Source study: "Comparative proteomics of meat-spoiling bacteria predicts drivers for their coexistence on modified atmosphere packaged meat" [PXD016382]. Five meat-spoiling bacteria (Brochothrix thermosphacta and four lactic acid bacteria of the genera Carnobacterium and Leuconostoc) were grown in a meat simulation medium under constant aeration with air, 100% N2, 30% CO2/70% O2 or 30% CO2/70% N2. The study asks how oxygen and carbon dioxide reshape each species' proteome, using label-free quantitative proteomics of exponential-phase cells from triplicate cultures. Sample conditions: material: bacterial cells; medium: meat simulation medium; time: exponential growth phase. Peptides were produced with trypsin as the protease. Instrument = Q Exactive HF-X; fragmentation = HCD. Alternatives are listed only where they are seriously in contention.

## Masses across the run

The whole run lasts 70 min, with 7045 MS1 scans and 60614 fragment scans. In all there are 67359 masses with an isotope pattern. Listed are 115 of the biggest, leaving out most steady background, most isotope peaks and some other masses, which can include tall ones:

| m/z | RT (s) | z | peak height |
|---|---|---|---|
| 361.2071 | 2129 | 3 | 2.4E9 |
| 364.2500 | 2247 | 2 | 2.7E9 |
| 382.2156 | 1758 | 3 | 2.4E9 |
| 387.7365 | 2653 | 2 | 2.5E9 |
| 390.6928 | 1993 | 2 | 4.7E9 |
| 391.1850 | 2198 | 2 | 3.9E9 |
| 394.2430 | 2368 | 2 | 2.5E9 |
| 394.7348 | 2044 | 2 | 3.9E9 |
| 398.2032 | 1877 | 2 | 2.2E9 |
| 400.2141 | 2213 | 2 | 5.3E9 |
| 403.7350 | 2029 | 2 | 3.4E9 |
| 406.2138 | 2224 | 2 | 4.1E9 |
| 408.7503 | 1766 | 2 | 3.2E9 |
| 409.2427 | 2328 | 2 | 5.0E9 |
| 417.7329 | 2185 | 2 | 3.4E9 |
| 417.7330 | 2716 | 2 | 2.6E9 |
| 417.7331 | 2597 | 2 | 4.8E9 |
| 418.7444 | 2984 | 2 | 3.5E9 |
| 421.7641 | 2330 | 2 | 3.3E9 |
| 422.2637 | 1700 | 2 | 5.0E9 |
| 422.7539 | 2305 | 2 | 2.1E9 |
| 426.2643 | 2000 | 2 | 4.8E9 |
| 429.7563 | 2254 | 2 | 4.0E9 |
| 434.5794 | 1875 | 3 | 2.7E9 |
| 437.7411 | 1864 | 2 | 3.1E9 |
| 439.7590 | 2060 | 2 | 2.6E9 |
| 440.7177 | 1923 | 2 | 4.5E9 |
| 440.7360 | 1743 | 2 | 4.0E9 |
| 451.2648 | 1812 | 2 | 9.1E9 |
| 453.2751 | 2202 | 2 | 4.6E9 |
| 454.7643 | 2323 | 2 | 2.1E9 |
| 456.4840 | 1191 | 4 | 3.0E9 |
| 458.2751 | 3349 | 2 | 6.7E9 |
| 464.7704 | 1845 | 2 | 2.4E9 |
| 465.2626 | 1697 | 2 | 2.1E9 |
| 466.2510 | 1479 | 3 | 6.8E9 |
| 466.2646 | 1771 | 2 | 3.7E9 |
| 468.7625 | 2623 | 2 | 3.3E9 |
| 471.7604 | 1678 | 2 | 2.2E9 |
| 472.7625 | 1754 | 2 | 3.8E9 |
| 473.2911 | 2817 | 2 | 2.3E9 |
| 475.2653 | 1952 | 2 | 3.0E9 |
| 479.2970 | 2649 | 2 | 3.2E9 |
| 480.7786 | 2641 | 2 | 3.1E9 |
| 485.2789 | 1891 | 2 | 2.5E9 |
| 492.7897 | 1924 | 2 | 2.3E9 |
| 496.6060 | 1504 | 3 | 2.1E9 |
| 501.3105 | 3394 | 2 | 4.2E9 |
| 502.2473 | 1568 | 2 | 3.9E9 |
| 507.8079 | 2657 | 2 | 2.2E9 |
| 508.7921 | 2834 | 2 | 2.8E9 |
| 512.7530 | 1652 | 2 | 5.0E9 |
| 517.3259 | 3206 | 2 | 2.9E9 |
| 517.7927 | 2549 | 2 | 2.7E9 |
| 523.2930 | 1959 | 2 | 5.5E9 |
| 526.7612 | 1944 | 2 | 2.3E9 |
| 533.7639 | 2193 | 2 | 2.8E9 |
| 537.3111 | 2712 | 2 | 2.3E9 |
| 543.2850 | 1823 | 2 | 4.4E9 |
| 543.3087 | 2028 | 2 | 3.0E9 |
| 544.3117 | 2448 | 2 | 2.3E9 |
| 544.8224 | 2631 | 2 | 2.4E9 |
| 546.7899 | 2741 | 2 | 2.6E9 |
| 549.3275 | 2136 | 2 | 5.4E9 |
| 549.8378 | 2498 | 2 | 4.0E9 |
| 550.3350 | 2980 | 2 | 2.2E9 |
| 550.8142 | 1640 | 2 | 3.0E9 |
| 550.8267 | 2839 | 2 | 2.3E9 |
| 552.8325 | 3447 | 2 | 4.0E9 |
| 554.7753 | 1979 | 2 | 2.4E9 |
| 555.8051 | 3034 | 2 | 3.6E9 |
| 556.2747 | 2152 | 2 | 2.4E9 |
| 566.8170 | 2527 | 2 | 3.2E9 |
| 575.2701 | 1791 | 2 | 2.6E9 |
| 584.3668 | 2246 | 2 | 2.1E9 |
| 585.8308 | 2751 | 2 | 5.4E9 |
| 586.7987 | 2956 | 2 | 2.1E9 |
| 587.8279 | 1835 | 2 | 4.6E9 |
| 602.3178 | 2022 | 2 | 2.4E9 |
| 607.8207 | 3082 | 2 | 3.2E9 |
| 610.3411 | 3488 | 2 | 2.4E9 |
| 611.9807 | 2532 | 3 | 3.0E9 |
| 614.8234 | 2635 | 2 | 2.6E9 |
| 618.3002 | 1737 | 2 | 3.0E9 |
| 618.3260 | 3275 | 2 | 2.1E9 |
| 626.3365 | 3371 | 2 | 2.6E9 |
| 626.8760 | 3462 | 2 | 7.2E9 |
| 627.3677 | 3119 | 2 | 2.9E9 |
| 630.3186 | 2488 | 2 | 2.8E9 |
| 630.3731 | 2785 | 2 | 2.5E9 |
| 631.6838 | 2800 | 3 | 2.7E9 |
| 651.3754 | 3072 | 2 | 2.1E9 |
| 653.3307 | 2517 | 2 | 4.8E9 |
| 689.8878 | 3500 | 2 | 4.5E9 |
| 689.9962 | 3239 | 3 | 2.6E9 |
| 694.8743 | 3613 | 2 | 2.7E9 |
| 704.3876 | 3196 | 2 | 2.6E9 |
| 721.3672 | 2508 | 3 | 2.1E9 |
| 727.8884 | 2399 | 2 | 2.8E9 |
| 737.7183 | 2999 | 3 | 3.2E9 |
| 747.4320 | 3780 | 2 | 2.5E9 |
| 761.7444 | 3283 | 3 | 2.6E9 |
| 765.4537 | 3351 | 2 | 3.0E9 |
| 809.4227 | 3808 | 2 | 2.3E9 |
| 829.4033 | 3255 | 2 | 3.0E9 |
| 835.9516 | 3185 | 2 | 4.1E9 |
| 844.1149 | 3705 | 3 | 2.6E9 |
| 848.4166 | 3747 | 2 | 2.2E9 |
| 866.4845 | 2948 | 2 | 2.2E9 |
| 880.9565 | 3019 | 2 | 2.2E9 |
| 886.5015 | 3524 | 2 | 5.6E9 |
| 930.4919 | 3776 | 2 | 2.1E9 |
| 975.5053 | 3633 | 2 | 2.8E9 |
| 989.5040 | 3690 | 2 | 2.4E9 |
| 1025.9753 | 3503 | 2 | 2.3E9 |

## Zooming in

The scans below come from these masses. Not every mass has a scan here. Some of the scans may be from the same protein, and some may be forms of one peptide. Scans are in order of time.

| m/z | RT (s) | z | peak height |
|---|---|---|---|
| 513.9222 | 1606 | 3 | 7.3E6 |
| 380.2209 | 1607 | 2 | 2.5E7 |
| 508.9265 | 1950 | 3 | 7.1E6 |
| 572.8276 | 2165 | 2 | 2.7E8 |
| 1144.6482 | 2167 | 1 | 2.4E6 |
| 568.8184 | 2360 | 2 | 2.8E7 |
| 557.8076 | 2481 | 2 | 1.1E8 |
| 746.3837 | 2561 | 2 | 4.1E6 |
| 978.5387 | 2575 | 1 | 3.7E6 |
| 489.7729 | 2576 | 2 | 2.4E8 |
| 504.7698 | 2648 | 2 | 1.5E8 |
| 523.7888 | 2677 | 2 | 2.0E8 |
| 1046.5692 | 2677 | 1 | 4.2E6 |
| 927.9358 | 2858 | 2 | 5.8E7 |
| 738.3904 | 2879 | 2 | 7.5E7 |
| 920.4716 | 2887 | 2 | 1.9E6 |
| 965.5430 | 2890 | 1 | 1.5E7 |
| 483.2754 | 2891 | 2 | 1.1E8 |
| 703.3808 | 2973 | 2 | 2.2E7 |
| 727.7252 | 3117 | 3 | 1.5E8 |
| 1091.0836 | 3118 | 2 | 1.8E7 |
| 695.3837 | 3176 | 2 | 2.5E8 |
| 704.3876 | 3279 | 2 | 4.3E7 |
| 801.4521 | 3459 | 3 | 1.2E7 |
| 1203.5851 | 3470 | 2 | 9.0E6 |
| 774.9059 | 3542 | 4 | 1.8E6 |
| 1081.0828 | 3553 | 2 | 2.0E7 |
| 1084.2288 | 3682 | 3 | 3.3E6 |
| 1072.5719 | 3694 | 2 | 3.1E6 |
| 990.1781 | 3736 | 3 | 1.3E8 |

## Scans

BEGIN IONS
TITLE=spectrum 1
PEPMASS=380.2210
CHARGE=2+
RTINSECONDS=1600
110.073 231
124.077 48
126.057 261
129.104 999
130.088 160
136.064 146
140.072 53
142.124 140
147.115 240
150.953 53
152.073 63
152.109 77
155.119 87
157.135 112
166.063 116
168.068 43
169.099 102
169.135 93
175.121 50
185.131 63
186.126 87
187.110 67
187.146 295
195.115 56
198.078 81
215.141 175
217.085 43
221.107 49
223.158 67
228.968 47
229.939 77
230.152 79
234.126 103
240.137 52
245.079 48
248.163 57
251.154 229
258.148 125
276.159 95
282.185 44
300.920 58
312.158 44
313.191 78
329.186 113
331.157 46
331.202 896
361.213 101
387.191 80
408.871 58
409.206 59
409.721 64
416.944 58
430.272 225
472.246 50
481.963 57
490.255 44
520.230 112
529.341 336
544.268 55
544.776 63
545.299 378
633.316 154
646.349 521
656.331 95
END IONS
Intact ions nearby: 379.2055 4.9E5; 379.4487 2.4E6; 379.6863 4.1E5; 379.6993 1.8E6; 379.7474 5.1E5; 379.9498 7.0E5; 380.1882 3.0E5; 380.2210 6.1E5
Identified fragments:
mz,ion
147.115,y1+
331.202,y3+
430.272,y4+
545.299,y5+
646.349,y6+
215.141,b2+
129.104,y1-H2O+
130.088,y1-NH3+
313.191,y3-H2O+
312.158,b3-H2O+
187.146,a2+
Call: LTDVPSK, probability 98%

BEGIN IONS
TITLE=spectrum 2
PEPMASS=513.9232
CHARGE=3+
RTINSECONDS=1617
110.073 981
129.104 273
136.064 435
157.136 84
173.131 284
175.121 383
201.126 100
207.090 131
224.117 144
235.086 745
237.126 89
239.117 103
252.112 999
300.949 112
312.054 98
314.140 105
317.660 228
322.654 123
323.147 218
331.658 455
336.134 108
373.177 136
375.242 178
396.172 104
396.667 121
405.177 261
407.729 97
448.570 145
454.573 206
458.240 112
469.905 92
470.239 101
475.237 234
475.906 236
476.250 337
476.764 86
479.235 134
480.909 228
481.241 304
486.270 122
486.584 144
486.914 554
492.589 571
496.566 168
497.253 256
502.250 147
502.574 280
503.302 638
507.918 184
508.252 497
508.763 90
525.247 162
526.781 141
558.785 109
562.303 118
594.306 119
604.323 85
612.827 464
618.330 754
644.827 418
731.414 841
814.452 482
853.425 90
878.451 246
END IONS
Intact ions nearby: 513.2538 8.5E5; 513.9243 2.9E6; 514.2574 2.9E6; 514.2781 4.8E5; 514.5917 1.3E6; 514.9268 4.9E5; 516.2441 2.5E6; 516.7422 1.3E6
Identified fragments:
mz,ion
175.121,y1+
375.242,y3+
503.302,y4+
618.330,y5+
731.414,y6+
878.451,y7+
558.785,y9++
594.306,y10++
644.827,y11++
475.906,y12+++
252.112,b2+
525.247,b5+
331.658,b6++
405.177,b7++
486.270,y4-NH3+
814.452,y7-CH4SO+
526.781,y9-CH4SO++
562.303,y10-CH4SO++
612.827,y11-CH4SO++
235.086,b2-NH3+
336.134,b3-NH3+
322.654,b6-H2O++
323.147,b6-NH3++
396.172,b7-H2O++
396.667,b7-NH3++
224.117,a2+
497.253,a5+
492.589,precursor-CH4SO+++
507.918,precursor-H2O+++
173.131,int(SL-CO)
201.126,int(SL)
239.117,int(HT)
110.073,imm(H)
Call: NHTATHM[Oxidation]LDQSLR, probability 99%

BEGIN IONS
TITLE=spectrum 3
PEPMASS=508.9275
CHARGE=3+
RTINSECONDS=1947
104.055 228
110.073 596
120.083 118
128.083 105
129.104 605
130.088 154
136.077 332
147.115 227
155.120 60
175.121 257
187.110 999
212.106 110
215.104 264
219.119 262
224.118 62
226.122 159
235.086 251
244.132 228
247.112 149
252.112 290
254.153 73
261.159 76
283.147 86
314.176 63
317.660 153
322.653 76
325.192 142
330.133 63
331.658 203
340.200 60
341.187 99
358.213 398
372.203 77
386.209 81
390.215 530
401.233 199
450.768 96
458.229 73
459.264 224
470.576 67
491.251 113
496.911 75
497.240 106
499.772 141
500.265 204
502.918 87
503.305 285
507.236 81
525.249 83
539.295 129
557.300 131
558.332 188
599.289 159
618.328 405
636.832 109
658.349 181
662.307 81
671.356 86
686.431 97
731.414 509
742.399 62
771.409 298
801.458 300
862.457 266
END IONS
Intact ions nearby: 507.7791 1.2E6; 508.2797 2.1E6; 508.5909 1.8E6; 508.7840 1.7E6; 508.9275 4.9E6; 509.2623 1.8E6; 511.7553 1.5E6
Identified fragments:
mz,ion
175.121,y1+
503.305,y4+
618.328,y5+
731.414,y6+
862.457,y7+
500.265,y8++
636.832,y11++
470.576,y12+++
252.112,b2+
525.249,b5+
662.307,b6+
331.658,b6++
358.213,y3-NH3+
235.086,b2-NH3+
507.236,b5-H2O+
322.653,b6-H2O++
224.118,a2+
502.918,precursor-NH3+++
104.055,imm(M)
110.073,imm(H)
Call: NHTATHMLDQSLR with an M+1 precursor, probability 99%

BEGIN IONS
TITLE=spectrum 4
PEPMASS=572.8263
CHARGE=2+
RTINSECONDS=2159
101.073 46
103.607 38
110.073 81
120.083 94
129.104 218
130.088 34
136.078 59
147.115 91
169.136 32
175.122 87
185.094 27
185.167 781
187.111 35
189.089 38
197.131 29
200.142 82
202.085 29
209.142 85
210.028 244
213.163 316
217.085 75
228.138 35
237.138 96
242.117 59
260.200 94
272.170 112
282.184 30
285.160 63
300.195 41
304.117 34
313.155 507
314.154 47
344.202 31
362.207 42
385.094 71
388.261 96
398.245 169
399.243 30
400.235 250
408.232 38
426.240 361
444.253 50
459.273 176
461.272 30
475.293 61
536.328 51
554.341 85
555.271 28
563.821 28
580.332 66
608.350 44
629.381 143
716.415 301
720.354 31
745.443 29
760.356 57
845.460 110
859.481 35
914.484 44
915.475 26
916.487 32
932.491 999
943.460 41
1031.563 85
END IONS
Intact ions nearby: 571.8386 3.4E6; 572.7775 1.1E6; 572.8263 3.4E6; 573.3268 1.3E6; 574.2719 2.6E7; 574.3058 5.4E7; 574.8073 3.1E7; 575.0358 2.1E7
Identified fragments:
mz,ion
175.122,y1+
459.273,y5+
629.381,y7+
716.415,y8+
845.460,y9+
932.491,y10+
1031.563,y11+
213.163,b2+
300.195,b3+
914.484,y10-H2O+
282.184,b3-H2O+
185.167,a2+
563.821,precursor-H2O++
187.111,int(VS)
189.089,int(SE-CO)
217.085,int(SE)
228.138,int(GIG)
285.160,int(GAGV)
304.117,int(SES)
Call: IVSESGIGAGVR, probability 99%

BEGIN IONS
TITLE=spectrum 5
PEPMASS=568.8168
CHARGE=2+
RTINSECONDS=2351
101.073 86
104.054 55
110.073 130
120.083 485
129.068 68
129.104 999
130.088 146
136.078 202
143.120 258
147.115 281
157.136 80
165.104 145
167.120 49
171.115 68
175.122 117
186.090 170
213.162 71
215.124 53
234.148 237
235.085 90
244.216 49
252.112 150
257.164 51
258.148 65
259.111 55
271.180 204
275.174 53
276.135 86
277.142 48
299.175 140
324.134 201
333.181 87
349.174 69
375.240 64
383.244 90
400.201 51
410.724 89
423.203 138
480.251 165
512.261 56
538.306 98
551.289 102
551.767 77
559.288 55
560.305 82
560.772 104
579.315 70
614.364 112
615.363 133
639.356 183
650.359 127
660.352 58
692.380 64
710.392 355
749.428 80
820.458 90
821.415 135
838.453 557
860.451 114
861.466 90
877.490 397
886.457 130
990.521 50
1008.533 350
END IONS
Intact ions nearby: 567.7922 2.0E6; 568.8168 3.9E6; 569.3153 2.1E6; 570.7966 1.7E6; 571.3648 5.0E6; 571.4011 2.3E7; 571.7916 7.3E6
Identified fragments:
mz,ion
147.115,y1+
333.181,y3+
480.251,y4+
579.315,y5+
650.359,y6+
749.428,y7+
820.458,y8+
877.490,y9+
1008.533,y10+
861.466,b9+
990.521,b10+
129.104,y1-H2O+
130.088,y1-NH3+
258.148,y2-H2O+
560.305,precursor-NH3++
299.175,int(GAVA)
104.054,imm(M)
120.083,imm(F)
Call: KMGAVAVFGEK, probability 99%

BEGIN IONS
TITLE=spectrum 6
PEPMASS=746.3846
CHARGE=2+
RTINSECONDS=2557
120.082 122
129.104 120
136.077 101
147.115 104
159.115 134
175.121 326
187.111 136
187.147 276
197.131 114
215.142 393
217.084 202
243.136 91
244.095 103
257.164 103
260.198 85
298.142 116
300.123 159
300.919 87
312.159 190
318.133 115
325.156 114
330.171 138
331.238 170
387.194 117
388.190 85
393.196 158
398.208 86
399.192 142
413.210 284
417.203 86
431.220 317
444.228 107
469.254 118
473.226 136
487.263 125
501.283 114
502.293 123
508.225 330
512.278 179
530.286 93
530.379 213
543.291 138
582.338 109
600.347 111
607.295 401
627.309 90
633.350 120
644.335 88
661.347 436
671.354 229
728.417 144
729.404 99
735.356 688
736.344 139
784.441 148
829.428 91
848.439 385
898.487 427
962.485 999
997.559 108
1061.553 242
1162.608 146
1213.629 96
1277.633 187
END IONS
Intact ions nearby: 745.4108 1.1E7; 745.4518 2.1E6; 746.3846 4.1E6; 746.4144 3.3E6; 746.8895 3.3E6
Identified fragments:
mz,ion
175.121,y1+
393.196,y3+
508.225,y4+
607.295,y5+
735.356,y6+
848.439,y7+
962.485,y8+
1061.553,y9+
1162.608,y10+
1277.633,y11+
215.142,b2+
330.171,b3+
431.220,b4+
530.286,b5+
644.335,b6+
444.228,y4-CH4SO+
671.354,y6-CH4SO+
784.441,y7-CH4SO+
898.487,y8-CH4SO+
997.559,y9-CH4SO+
1213.629,y11-CH4SO+
197.131,b2-H2O+
312.159,b3-H2O+
413.210,b4-H2O+
512.278,b5-H2O+
627.309,b6-NH3+
187.147,a2+
502.293,a5+
217.084,int(TD)
300.123,int(TDT-H2O)
318.133,int(TDT)
417.203,int(TDTV)
Call: LTDTVNLQVDM[Oxidation]AR, probability 99%

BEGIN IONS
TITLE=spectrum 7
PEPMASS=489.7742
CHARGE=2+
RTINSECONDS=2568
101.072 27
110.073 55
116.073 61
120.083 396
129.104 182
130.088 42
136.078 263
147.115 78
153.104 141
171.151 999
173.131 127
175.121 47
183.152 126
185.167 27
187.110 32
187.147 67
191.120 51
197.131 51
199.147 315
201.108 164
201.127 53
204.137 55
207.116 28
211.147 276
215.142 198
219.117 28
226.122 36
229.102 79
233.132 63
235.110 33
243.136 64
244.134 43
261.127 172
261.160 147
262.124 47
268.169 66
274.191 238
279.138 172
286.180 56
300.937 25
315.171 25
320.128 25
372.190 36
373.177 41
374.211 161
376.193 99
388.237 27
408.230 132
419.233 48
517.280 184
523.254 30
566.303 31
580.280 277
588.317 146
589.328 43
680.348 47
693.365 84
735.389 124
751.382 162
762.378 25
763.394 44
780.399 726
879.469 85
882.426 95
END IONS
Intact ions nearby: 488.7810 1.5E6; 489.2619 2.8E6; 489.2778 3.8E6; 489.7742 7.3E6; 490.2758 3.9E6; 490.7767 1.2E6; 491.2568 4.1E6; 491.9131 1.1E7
Identified fragments:
mz,ion
147.115,y1+
261.160,y2+
408.230,y3+
523.254,y4+
580.280,y5+
693.365,y6+
780.399,y7+
879.469,y8+
199.147,b2+
286.180,b3+
129.104,y1-H2O+
130.088,y1-NH3+
244.134,y2-NH3+
268.169,b3-H2O+
171.151,a2+
173.131,int(SI-CO)
187.110,int(VS)
201.127,int(SI)
262.124,int(FN)
320.128,int(GDF)
373.177,int(SIGD)
120.083,imm(F)
Call: VVSIGDFNK, probability 99%

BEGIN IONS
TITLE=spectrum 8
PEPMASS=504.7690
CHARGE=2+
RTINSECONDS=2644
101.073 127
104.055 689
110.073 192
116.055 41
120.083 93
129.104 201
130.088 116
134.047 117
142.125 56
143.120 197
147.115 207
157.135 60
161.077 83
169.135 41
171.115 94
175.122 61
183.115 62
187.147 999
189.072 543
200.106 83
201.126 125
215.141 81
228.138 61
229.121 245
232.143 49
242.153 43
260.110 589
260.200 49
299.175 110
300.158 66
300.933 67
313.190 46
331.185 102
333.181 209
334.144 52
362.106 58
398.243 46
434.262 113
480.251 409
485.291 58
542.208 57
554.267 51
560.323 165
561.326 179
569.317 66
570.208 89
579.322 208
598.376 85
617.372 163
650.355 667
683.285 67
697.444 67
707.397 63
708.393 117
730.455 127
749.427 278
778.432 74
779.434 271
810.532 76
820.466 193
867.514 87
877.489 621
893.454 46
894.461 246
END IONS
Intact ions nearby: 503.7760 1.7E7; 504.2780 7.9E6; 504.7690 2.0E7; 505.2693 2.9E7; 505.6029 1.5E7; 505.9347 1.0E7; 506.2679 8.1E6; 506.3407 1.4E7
Relative to scan 5, this peptide measures about 128.10 Da lighter. Shared peaks include scan 5's y1+, y3+, y4+, y5+, y6+, y7+, y8+ and y9+.
Identified fragments:
mz,ion
147.115,y1+
333.181,y3+
480.251,y4+
579.322,y5+
650.355,y6+
749.427,y7+
820.466,y8+
877.489,y9+
189.072,b2+
260.110,b3+
129.104,y1-H2O+
130.088,y1-NH3+
161.077,a2+
143.120,int(AV-CO)
171.115,int(AV)
228.138,int(GAV)
242.153,int(AVA)
299.175,int(GAVA)
334.144,int(FGE)
104.055,imm(M)
120.083,imm(F)
Call: MGAVAVFGEK, probability 99%

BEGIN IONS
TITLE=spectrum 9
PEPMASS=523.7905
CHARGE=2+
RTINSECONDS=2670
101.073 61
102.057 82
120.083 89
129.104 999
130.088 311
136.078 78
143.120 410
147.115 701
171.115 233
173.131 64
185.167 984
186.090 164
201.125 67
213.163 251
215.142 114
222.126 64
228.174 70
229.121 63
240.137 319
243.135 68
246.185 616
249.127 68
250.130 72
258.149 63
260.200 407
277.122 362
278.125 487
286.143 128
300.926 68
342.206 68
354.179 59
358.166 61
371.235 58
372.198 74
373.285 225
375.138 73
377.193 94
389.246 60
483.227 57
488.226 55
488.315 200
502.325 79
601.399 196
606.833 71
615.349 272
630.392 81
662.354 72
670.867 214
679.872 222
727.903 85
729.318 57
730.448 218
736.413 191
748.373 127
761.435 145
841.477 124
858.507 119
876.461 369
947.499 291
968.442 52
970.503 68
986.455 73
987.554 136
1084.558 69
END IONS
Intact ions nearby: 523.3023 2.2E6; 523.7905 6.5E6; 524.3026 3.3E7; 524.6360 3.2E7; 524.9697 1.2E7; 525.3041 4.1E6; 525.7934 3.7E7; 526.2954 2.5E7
Identified fragments:
mz,ion
147.115,y1+
260.200,y2+
389.246,y3+
502.325,y4+
630.392,y5+
761.435,y6+
876.461,y7+
947.499,y8+
171.115,b2+
286.143,b3+
129.104,y1-H2O+
130.088,y1-NH3+
371.235,y3-H2O+
143.120,a2+
258.149,a3+
375.138,int(DMQ)
488.226,int(DMQL)
101.073,imm(Q)
102.057,imm(E)
Call: VADMQLELK, probability 99%
Probably co-isolated: VLEKNEQELDILK, 3+, precursor 524.30. Ions: b2+ 213.163, b3+ 342.206, y3+ 373.285, y4+ 488.315, y5+ 601.399, y6+ 730.448, y7+ 858.507, b8+ 970.503, y8+ 987.554

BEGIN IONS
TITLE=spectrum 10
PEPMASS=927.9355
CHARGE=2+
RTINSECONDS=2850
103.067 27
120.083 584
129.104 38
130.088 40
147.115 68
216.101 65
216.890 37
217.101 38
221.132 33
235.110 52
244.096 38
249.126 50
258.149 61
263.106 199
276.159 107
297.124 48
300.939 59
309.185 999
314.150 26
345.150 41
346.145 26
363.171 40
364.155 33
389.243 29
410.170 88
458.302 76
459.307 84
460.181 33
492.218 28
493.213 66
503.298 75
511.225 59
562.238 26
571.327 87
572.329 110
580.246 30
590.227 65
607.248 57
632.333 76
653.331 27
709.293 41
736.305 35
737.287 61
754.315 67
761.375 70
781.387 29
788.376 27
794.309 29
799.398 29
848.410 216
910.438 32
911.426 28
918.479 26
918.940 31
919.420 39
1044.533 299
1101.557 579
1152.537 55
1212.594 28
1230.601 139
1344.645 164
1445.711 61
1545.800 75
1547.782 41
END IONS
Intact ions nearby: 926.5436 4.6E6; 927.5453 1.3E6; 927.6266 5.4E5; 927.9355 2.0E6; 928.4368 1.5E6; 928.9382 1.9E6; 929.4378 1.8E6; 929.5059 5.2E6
Identified fragments:
mz,ion
147.115,y1+
276.159,y2+
389.243,y3+
632.333,y5+
761.375,y6+
848.410,y7+
1044.533,y9+
1101.557,y10+
1230.601,y11+
1344.645,y12+
263.106,b2+
511.225,b4+
754.315,b6+
129.104,y1-H2O+
130.088,y1-NH3+
258.149,y2-H2O+
1212.594,y11-H2O+
788.376,y14-NH3++
493.213,b4-H2O+
736.305,b6-H2O+
737.287,b6-NH3+
794.309,b7-NH3+
235.110,a2+
919.420,precursor-NH3++
216.101,int(TN)
221.132,int(FT-CO)
244.096,int(NE)
249.126,int(FT)
346.145,int(DFT-H2O)
363.171,int(FTN)
364.155,int(DFT)
492.218,int(FTNE)
120.083,imm(F)
Call: FDFTNEGPVSEENIEK, probability 99%

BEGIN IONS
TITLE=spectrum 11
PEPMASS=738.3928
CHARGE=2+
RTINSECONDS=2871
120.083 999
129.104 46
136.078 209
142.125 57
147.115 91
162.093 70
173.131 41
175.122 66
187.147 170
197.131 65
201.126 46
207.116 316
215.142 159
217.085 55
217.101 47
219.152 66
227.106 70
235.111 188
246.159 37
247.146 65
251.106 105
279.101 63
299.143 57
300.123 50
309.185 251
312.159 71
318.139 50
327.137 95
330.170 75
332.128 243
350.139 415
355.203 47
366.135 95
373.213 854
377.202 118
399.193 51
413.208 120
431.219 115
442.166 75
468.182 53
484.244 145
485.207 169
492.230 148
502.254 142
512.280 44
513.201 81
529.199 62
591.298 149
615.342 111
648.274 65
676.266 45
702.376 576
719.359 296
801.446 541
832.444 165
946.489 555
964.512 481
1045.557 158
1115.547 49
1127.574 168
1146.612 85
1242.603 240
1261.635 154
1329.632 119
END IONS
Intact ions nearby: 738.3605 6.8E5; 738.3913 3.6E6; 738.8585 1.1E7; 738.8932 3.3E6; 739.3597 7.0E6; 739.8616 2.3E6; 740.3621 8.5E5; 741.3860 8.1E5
Compared with scan 6, this peptide measures about 15.98 Da lighter. Shared peaks include that scan's b2+, b3+, b4+ and y1+. Shifted by that mass: scan 6's y3+ to 377.202, y4+ to 492.230, y5+ to 591.298, y6+ to 719.359, y7+ to 832.444.
Identified fragments:
mz,ion
175.122,y1+
246.159,y2+
377.202,y3+
492.230,y4+
591.298,y5+
719.359,y6+
832.444,y7+
946.489,y8+
1045.557,y9+
1146.612,y10+
1261.635,y11+
215.142,b2+
330.170,b3+
431.219,b4+
197.131,b2-H2O+
312.159,b3-H2O+
413.208,b4-H2O+
512.280,b5-H2O+
187.147,a2+
Call: LTDTVNLQVDMAR, probability 99%
Probably co-isolated: FSDYYVSIEPEK, 2+, precursor 738.86. Ions: y1+ 147.115, b2+ 235.111, b3+ 350.139, y3+ 373.213, y4+ 502.254, b4+ 513.201, y5+ 615.342, b5+ 676.266, y6+ 702.376, y7+ 801.446, y8+ 964.512, y9+ 1127.574, y10+ 1242.603, y11+ 1329.632

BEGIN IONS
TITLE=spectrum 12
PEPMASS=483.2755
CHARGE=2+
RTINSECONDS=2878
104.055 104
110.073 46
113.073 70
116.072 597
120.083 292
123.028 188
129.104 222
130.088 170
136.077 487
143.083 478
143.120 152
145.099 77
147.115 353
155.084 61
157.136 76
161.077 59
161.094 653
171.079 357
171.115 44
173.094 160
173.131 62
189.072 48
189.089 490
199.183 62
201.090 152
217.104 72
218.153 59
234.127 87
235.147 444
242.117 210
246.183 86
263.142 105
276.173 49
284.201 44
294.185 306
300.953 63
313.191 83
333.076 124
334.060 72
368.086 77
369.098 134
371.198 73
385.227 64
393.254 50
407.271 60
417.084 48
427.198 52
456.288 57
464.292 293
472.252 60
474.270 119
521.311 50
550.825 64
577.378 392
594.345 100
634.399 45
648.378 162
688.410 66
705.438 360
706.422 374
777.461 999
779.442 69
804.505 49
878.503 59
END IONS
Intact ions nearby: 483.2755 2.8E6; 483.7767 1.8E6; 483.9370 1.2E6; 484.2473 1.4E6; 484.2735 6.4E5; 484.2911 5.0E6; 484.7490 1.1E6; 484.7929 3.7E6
Identified fragments:
mz,ion
147.115,y1+
294.185,y2+
407.271,y3+
464.292,y4+
577.378,y5+
706.422,y6+
777.461,y7+
878.503,y8+
189.089,b2+
129.104,y1-H2O+
130.088,y1-NH3+
276.173,y2-H2O+
688.410,y6-H2O+
171.079,b2-H2O+
242.117,b3-H2O+
161.094,a2+
474.270,precursor-H2O++
143.120,int(LG-CO)
145.099,int(TA-CO)
155.084,int(TA-H2O)
171.115,int(LG)
173.094,int(TA)
201.090,int(AE)
284.201,int(LGL)
371.198,int(AELG)
120.083,imm(F)
Call: STAELGLFK, probability 99%

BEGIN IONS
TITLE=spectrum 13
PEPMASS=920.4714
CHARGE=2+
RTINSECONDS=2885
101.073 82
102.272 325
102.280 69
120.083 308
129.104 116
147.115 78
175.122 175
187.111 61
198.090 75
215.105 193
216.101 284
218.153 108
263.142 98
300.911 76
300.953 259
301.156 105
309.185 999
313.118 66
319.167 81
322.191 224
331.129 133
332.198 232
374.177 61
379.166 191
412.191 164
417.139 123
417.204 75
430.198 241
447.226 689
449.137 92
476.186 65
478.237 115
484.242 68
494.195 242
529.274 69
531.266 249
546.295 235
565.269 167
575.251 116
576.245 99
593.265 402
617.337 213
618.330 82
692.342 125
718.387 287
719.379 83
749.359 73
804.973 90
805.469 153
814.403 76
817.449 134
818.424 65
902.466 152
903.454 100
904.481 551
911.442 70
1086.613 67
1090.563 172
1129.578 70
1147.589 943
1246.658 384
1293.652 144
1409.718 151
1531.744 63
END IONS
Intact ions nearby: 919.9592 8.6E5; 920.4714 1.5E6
Identified fragments:
mz,ion
147.115,y1+
218.153,y2+
332.198,y3+
447.226,y4+
546.295,y5+
617.337,y6+
718.387,y7+
817.449,y8+
904.481,y9+
1090.563,y10+
1147.589,y11+
1246.658,y12+
1409.718,y13+
215.105,b2+
430.198,b4+
593.265,b5+
692.342,b6+
749.359,b7+
1293.652,b12+
129.104,y1-H2O+
529.274,y5-NH3+
1129.578,y11-H2O+
412.191,b4-H2O+
575.251,b5-H2O+
576.245,b5-NH3+
187.111,a2+
565.269,a5+
911.442,precursor-NH3++
198.090,int(SQ-H2O)
216.101,int(SQ)
263.142,int(YV)
313.118,int(DSQ-H2O)
331.129,int(DSQ)
379.166,int(SQY)
478.237,int(SQYV)
494.195,int(DSQY)
101.073,imm(Q)
Call: VDSQYVGWSVTAVDNAK with an M+1 precursor, probability 90%

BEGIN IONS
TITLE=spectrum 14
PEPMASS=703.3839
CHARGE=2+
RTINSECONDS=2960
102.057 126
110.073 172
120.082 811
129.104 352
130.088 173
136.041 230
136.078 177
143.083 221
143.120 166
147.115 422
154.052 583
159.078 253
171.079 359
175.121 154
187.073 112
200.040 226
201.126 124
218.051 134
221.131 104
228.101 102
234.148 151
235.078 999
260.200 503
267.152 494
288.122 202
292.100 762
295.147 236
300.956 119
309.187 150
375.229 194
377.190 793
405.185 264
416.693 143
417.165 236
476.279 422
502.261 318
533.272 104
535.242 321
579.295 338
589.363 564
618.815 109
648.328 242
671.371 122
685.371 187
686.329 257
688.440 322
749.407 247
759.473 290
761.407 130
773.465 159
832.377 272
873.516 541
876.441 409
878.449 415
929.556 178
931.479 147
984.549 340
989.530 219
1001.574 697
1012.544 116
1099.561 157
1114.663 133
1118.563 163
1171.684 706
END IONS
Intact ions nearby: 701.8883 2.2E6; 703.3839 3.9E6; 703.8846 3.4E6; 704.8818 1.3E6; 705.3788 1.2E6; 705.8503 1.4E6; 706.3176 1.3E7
Identified fragments:
mz,ion
147.115,y1+
260.200,y2+
375.229,y3+
476.279,y4+
589.363,y5+
688.440,y6+
759.473,y7+
873.516,y8+
1001.574,y9+
1114.663,y10+
1171.684,y11+
235.078,b2+
292.100,b3+
405.185,b4+
129.104,y1-H2O+
130.088,y1-NH3+
984.549,y9-NH3+
171.079,b2-CH4SO+
228.101,b3-CH4SO+
377.190,a4+
Call: SM[Oxidation]GIQNAVLTDLK, probability 99%

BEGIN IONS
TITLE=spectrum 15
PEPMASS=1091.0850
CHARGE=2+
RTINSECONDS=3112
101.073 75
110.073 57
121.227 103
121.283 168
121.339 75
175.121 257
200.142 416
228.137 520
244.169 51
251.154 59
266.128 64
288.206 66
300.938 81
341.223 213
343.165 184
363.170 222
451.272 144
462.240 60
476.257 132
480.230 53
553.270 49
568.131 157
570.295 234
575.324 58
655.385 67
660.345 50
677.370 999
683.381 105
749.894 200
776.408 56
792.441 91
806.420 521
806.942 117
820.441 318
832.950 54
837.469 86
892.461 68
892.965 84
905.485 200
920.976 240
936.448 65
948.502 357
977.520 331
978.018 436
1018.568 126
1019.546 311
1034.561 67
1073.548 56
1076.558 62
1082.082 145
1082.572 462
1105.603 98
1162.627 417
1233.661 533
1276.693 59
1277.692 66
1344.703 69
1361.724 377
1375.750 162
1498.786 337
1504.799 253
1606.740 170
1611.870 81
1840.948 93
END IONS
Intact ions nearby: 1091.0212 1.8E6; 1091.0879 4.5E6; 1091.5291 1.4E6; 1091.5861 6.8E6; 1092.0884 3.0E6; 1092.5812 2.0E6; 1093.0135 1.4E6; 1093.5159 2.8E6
Identified fragments:
mz,ion
175.121,y1+
288.206,y2+
451.272,y3+
677.370,y5+
806.420,y6+
905.485,y7+
1018.568,y8+
1105.603,y9+
1162.627,y10+
1233.661,y11+
1361.724,y12+
1498.786,y13+
749.894,y13++
1611.870,y14+
892.461,y16++
1840.948,y17+
920.976,y17++
977.520,y18++
228.137,b2+
341.223,b3+
570.295,b6+
683.381,b7+
820.441,b8+
948.502,b9+
1019.546,b10+
1076.558,b11+
1375.750,b14+
1504.799,b15+
660.345,y5-NH3+
1344.703,y12-NH3+
553.270,b6-NH3+
200.142,a2+
655.385,a7+
1082.082,precursor-H2O++
1082.572,precursor-NH3++
251.154,int(IH)
266.128,int(HQ)
343.165,int(IGGD)
101.073,imm(Q)
110.073,imm(H)
892.965,y16++ isotope
978.018,y18++ isotope
Call: NIIGGDIHQAGSLVEPEYLR, probability 99%

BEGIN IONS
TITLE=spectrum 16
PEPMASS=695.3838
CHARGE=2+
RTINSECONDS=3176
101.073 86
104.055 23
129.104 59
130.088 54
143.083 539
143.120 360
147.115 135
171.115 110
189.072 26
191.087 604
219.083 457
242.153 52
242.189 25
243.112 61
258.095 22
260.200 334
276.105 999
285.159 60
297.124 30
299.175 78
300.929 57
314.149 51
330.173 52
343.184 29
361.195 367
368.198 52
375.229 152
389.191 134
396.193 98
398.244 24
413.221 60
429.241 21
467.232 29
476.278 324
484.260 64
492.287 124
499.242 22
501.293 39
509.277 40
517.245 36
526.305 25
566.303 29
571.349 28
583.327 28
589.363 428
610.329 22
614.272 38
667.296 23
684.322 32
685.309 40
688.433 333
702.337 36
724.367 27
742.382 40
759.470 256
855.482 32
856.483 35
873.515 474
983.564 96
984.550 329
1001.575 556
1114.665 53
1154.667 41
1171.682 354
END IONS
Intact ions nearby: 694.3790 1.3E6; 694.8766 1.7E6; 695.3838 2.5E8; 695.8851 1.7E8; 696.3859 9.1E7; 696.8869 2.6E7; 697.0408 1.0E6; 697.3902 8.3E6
Against scan 14, the neutral mass is about 16.00 Da lighter. The peaks in common include that scan's y4+, y5+, y6+, y7+, y8+, y9+, y10+ and y11+. Moved by the same mass: scan 14's b2+ to 219.083, b3+ to 276.105, b4+ to 389.191.
Identified fragments:
mz,ion
147.115,y1+
260.200,y2+
375.229,y3+
476.278,y4+
589.363,y5+
688.433,y6+
759.470,y7+
873.515,y8+
1001.575,y9+
501.293,y9++
1114.665,y10+
1171.682,y11+
219.083,b2+
276.105,b3+
389.191,b4+
517.245,b5+
702.337,b7+
129.104,y1-H2O+
130.088,y1-NH3+
242.189,y2-H2O+
571.349,y5-H2O+
856.483,y8-NH3+
983.564,y9-H2O+
984.550,y9-NH3+
492.287,y9-H2O++
1154.667,y11-NH3+
258.095,b3-H2O+
499.242,b5-H2O+
614.272,b6-NH3+
684.322,b7-H2O+
685.309,b7-NH3+
191.087,a2+
361.195,a4+
143.120,int(GI-CO)
171.115,int(GI)
189.072,int(MG)
242.153,int(IQ)
243.112,int(QN)
285.159,int(NAV)
299.175,int(GIQ)
314.149,int(QNA)
330.173,int(LTD)
398.244,int(NAVL)
413.221,int(GIQN)
429.241,int(VLTD)
101.073,imm(Q)
104.055,imm(M)
Call: SMGIQNAVLTDLK, probability 99%

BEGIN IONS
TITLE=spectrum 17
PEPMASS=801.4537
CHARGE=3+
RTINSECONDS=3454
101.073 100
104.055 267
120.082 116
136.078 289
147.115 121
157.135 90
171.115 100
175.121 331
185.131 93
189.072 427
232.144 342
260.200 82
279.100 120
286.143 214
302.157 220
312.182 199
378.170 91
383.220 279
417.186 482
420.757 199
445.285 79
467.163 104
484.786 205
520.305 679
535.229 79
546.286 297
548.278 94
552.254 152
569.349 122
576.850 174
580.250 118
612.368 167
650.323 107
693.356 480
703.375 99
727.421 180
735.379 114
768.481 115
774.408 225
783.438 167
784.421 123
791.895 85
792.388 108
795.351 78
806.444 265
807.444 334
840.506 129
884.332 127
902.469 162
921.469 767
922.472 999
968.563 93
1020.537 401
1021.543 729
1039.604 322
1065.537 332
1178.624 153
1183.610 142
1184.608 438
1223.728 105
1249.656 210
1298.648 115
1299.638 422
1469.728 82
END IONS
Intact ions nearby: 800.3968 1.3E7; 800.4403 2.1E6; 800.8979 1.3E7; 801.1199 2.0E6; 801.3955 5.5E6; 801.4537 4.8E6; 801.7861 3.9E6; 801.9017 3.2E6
Identified fragments:
mz,ion
147.115,y1+
260.200,y2+
445.285,y4+
703.375,y6+
774.408,y7+
902.469,y8+
1065.537,y9+
1178.624,y10+
1249.656,y11+
569.349,b5+
727.421,b7+
840.506,b8+
420.757,b8++
968.563,b9+
484.786,b9++
1039.604,b10+
520.305,b10++
576.850,b11++
1223.728,b12+
612.368,b12++
101.073,imm(Q)
136.078,imm(Y)
Call: RIEAVTGLQAIALYQAEENALK with an M+1 precursor, probability 99%

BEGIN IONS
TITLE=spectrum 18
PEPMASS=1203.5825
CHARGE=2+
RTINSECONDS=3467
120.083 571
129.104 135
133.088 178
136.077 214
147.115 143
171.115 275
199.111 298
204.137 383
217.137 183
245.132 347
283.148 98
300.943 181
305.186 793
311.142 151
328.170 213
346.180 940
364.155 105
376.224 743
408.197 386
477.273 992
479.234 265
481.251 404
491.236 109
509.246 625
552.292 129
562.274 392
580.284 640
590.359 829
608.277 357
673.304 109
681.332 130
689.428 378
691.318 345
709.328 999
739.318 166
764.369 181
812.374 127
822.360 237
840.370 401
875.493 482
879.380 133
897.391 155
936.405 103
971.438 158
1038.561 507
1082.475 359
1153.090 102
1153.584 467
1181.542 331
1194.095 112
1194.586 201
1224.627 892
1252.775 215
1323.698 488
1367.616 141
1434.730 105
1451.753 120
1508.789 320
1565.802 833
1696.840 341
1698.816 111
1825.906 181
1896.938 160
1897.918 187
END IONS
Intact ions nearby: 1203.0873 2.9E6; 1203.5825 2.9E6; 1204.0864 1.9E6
Identified fragments:
mz,ion
147.115,y1+
204.137,y2+
305.186,y3+
376.224,y4+
477.273,y5+
590.359,y6+
689.428,y7+
875.493,y9+
1038.561,y10+
1153.584,y11+
1224.627,y12+
1323.698,y13+
1451.753,y14+
1508.789,y15+
1565.802,y16+
1696.840,y17+
1896.938,y19+
199.111,b2+
346.180,b3+
509.246,b4+
580.284,b5+
709.328,b6+
840.370,b7+
897.391,b8+
1082.475,b10+
1181.542,b11+
1367.616,b13+
129.104,y1-H2O+
1434.730,y14-NH3+
328.170,b3-H2O+
491.236,b4-H2O+
562.274,b5-H2O+
691.318,b6-H2O+
822.360,b7-H2O+
879.380,b8-H2O+
936.405,b9-H2O+
171.115,a2+
481.251,a4+
552.292,a5+
681.332,a6+
812.374,a7+
217.137,int(PF-CO)
245.132,int(PF)
283.148,int(FY-CO)
311.142,int(FY)
364.155,int(YAE)
408.197,int(PFY)
479.234,int(PFYA)
608.277,int(PFYAE)
739.318,int(PFYAEM)
120.083,imm(F)
136.077,imm(Y)
Call: TPFYAEMGGQVADYGEVLTATGK with an M+1 precursor, probability 99%

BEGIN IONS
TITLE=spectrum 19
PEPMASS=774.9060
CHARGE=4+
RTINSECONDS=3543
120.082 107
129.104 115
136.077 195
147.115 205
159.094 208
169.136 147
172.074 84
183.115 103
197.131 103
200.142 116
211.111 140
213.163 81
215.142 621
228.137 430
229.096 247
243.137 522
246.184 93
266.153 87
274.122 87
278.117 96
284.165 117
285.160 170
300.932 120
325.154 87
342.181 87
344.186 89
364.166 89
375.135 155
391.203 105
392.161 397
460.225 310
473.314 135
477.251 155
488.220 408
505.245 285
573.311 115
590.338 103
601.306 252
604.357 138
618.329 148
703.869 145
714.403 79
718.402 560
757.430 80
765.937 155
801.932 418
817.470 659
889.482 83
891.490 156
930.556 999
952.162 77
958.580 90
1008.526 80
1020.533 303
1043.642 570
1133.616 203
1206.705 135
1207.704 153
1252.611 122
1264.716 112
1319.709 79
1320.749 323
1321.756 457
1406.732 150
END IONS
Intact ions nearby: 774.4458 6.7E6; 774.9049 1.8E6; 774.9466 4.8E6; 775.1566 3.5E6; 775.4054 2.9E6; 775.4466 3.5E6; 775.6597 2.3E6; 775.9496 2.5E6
Identified fragments:
mz,ion
147.115,y1+
891.490,y8+
1020.533,y9+
1133.616,y10+
1319.709,y11+
1406.732,y12+
703.869,y12++
801.932,y14++
1008.526,y18++
952.162,y25+++
243.137,b2+
344.186,b3+
129.104,y1-H2O+
215.142,a2+
266.153,int(PVS-H2O)
284.165,int(PVS)
460.225,int(TLMN)
159.094,imm(W)
Call: IETLMNHEIAN[Deamidated]NLPVSWLETDIESAKK, probability 40%; or IETLMNHEIANN[Deamidated]LPVSWLETDIESAKK, probability 35%; or IETLMN[Deamidated]HEIANNLPVSWLETDIESAKK, probability 5%

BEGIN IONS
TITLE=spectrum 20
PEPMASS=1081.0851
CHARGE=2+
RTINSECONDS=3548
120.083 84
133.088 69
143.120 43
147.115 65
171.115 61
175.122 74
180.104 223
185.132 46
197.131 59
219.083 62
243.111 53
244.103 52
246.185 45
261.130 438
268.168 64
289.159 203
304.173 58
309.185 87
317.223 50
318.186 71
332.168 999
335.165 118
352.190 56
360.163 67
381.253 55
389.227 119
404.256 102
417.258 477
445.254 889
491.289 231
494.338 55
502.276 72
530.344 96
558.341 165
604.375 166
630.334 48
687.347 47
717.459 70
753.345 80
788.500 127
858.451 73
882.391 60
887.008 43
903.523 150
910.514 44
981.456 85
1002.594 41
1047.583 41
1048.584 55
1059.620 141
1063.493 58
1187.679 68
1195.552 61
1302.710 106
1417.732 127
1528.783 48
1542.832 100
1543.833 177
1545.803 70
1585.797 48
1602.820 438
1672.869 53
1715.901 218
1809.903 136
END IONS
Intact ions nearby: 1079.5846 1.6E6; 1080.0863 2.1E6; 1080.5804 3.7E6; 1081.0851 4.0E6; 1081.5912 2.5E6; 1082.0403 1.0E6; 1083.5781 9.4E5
Identified fragments:
mz,ion
147.115,y1+
246.185,y2+
317.223,y3+
404.256,y4+
491.289,y5+
604.375,y6+
717.459,y7+
788.500,y8+
903.523,y9+
1002.594,y10+
1059.620,y11+
1187.679,y12+
1302.710,y13+
1417.732,y14+
1545.803,y15+
1602.820,y16+
1715.901,y17+
261.130,b2+
332.168,b3+
445.254,b4+
558.341,b5+
858.451,b8+
1528.783,y15-NH3+
1585.797,y16-NH3+
197.131,b2-CH4SO+
268.168,b3-CH4SO+
381.253,b4-CH4SO+
494.338,b5-CH4SO+
304.173,a3+
417.258,a4+
530.344,a5+
1048.584,precursor-CH4SO++
143.120,int(IG-CO)
171.115,int(IG)
185.132,int(AI)
219.083,int(M[Oxidation]A)
Call: IM[Oxidation]AIIGQDDQGVDALLSSAVK with an M+1 precursor, probability 99%

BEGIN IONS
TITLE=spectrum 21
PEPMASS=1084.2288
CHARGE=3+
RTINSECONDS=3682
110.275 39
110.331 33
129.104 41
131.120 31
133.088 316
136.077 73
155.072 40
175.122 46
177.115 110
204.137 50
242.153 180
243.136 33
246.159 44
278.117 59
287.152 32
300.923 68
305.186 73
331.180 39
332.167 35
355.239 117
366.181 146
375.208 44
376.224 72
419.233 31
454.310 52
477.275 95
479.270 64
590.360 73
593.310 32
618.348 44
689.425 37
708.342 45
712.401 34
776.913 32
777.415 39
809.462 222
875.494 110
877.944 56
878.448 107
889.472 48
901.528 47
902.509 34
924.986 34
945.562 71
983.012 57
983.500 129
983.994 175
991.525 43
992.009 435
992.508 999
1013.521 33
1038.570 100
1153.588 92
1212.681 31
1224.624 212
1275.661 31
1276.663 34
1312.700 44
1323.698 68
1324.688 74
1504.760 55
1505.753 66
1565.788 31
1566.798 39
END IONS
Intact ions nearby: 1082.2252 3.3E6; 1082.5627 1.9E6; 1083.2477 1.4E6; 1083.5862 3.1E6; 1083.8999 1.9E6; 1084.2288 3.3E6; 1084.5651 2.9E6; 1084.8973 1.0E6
Identified fragments:
mz,ion
204.137,y2+
305.186,y3+
376.224,y4+
477.275,y5+
590.360,y6+
689.425,y7+
875.494,y9+
1038.570,y10+
1153.588,y11+
1224.624,y12+
1323.698,y13+
1565.788,y16+
242.153,b2+
355.239,b3+
454.310,b4+
945.562,b8+
712.401,b12++
776.913,b13++
129.104,y1-H2O+
136.077,imm(Y)
777.415,b13++ isotope
1566.798,y16+ isotope
Call: LQLVFDKTPFYAEMGGQVADYGEVLTATGK with an M+2 precursor, probability 90%; or LQLVFDKTPFYAEMGGQ[Deamidated]VADYGEVLTATGK with an M+1 precursor, probability 5%

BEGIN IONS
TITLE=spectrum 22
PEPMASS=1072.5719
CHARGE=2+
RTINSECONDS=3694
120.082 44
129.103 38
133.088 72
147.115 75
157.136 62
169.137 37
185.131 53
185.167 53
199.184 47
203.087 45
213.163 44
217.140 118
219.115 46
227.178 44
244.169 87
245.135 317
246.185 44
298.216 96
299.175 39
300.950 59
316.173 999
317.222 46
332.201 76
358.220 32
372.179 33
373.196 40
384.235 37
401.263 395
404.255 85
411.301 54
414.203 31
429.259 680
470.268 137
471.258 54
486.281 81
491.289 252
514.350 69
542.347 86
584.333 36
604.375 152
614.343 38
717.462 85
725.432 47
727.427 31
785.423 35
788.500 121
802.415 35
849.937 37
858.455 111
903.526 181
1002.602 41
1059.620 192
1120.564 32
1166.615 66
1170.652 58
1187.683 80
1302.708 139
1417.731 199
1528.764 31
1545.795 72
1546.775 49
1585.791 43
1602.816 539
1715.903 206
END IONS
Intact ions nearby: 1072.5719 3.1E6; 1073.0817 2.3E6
Identified fragments:
mz,ion
147.115,y1+
246.185,y2+
317.222,y3+
404.255,y4+
491.289,y5+
604.375,y6+
717.462,y7+
788.500,y8+
903.526,y9+
1002.602,y10+
1059.620,y11+
1187.683,y12+
1302.708,y13+
1417.731,y14+
1545.795,y15+
1602.816,y16+
1715.903,y17+
858.455,y17++
245.135,b2+
316.173,b3+
429.259,b4+
542.347,b5+
727.427,b7+
129.103,y1-H2O+
1170.652,y12-NH3+
1528.764,y15-NH3+
1585.791,y16-NH3+
849.937,y17-NH3++
217.140,a2+
401.263,a4+
514.350,a5+
157.136,int(AI-CO)
185.131,int(AI)
199.184,int(II-CO)
203.087,int(MA)
227.178,int(II)
298.216,int(AII)
299.175,int(IGQ)
414.203,int(IGQD)
Call: IMAIIGQDDQGVDALLSSAVK, probability 90%

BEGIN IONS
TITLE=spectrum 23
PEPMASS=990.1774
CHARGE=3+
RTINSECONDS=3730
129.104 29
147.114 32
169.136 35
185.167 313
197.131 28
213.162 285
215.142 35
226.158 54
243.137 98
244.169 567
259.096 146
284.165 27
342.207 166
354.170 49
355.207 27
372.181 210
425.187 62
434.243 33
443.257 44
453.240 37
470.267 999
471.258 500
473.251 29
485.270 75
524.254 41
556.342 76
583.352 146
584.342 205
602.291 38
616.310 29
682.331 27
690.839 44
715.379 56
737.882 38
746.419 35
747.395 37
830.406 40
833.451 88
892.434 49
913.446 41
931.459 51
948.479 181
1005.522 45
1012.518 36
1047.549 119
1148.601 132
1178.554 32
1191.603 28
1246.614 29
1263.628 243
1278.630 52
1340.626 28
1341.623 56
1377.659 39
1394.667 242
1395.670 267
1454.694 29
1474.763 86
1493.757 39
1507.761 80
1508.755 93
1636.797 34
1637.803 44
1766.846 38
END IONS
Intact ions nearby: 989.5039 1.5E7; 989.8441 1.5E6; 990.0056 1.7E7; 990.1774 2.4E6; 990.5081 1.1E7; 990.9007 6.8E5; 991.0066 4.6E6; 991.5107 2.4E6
Identified fragments:
mz,ion
147.114,y1+
892.434,y8+
1005.522,y9+
1191.603,y10+
1278.630,y11+
1474.763,y13+
737.882,y13++
243.137,b2+
690.839,b12++
1493.757,b13+
129.104,y1-H2O+
682.331,b12-NH3++
215.142,a2+
Call: IETLMNHEIANNLPVSWLETDIESAK with an M+1 precursor, probability 90%

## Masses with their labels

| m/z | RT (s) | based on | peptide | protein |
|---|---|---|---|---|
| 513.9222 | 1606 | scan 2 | NHTATHM[Oxidation]LDQSLR | alaS |
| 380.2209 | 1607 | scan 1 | LTDVPSK | alaS |
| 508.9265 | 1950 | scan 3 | NHTATHMLDQSLR with an M+1 precursor | alaS |
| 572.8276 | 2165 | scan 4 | IVSESGIGAGVR | alaS |
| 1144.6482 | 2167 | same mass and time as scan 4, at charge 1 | IVSESGIGAGVR | alaS |
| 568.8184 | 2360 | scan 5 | KMGAVAVFGEK | alaS |
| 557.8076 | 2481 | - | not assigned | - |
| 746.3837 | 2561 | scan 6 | LTDTVNLQVDM[Oxidation]AR | alaS |
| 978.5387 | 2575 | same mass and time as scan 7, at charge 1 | VVSIGDFNK | alaS |
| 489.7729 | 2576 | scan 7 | VVSIGDFNK | alaS |
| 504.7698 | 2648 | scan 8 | MGAVAVFGEK | alaS |
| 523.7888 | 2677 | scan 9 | VADMQLELK | alaS |
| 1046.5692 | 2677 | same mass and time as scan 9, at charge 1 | VADMQLELK | alaS |
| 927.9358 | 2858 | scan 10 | FDFTNEGPVSEENIEK | alaS |
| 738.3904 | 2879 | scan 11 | LTDTVNLQVDMAR | alaS |
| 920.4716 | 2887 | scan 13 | VDSQYVGWSVTAVDNAK with an M+1 precursor | alaS |
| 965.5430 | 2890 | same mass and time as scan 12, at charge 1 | STAELGLFK | alaS |
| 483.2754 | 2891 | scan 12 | STAELGLFK | alaS |
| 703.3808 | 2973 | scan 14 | SM[Oxidation]GIQNAVLTDLK | alaS |
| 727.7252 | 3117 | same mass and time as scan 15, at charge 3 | NIIGGDIHQAGSLVEPEYLR | alaS |
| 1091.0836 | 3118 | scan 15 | NIIGGDIHQAGSLVEPEYLR | alaS |
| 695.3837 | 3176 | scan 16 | SMGIQNAVLTDLK | alaS |
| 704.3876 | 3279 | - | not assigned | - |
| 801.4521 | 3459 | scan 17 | RIEAVTGLQAIALYQAEENALK with an M+1 precursor | alaS |
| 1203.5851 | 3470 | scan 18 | TPFYAEMGGQVADYGEVLTATGK with an M+1 precursor | alaS |
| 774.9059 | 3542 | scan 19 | IETLMNHEIAN[Deamidated]NLPVSWLETDIESAKK (site uncertain) | alaS |
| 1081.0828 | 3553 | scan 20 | IM[Oxidation]AIIGQDDQGVDALLSSAVK with an M+1 precursor | alaS |
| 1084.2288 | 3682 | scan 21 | LQLVFDKTPFYAEMGGQVADYGEVLTATGK with an M+2 precursor | alaS |
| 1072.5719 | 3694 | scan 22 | IMAIIGQDDQGVDALLSSAVK | alaS |
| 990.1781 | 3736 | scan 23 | IETLMNHEIANNLPVSWLETDIESAK with an M+1 precursor | alaS |

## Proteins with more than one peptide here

- Scans 1, 2, 3, 4, 5, 6, 7, 8, 9, 10, 11, 12, 13, 14, 15, 16, 17, 18, 19, 20, 21, 22 and 23: 19 peptides of Alanine--tRNA ligase (alaS, A0ABP2B520). These scans cover residues 450-500, 504-533, 561-573, 580-665, 672-680, 690-732 and 743-758 of its 893 residues.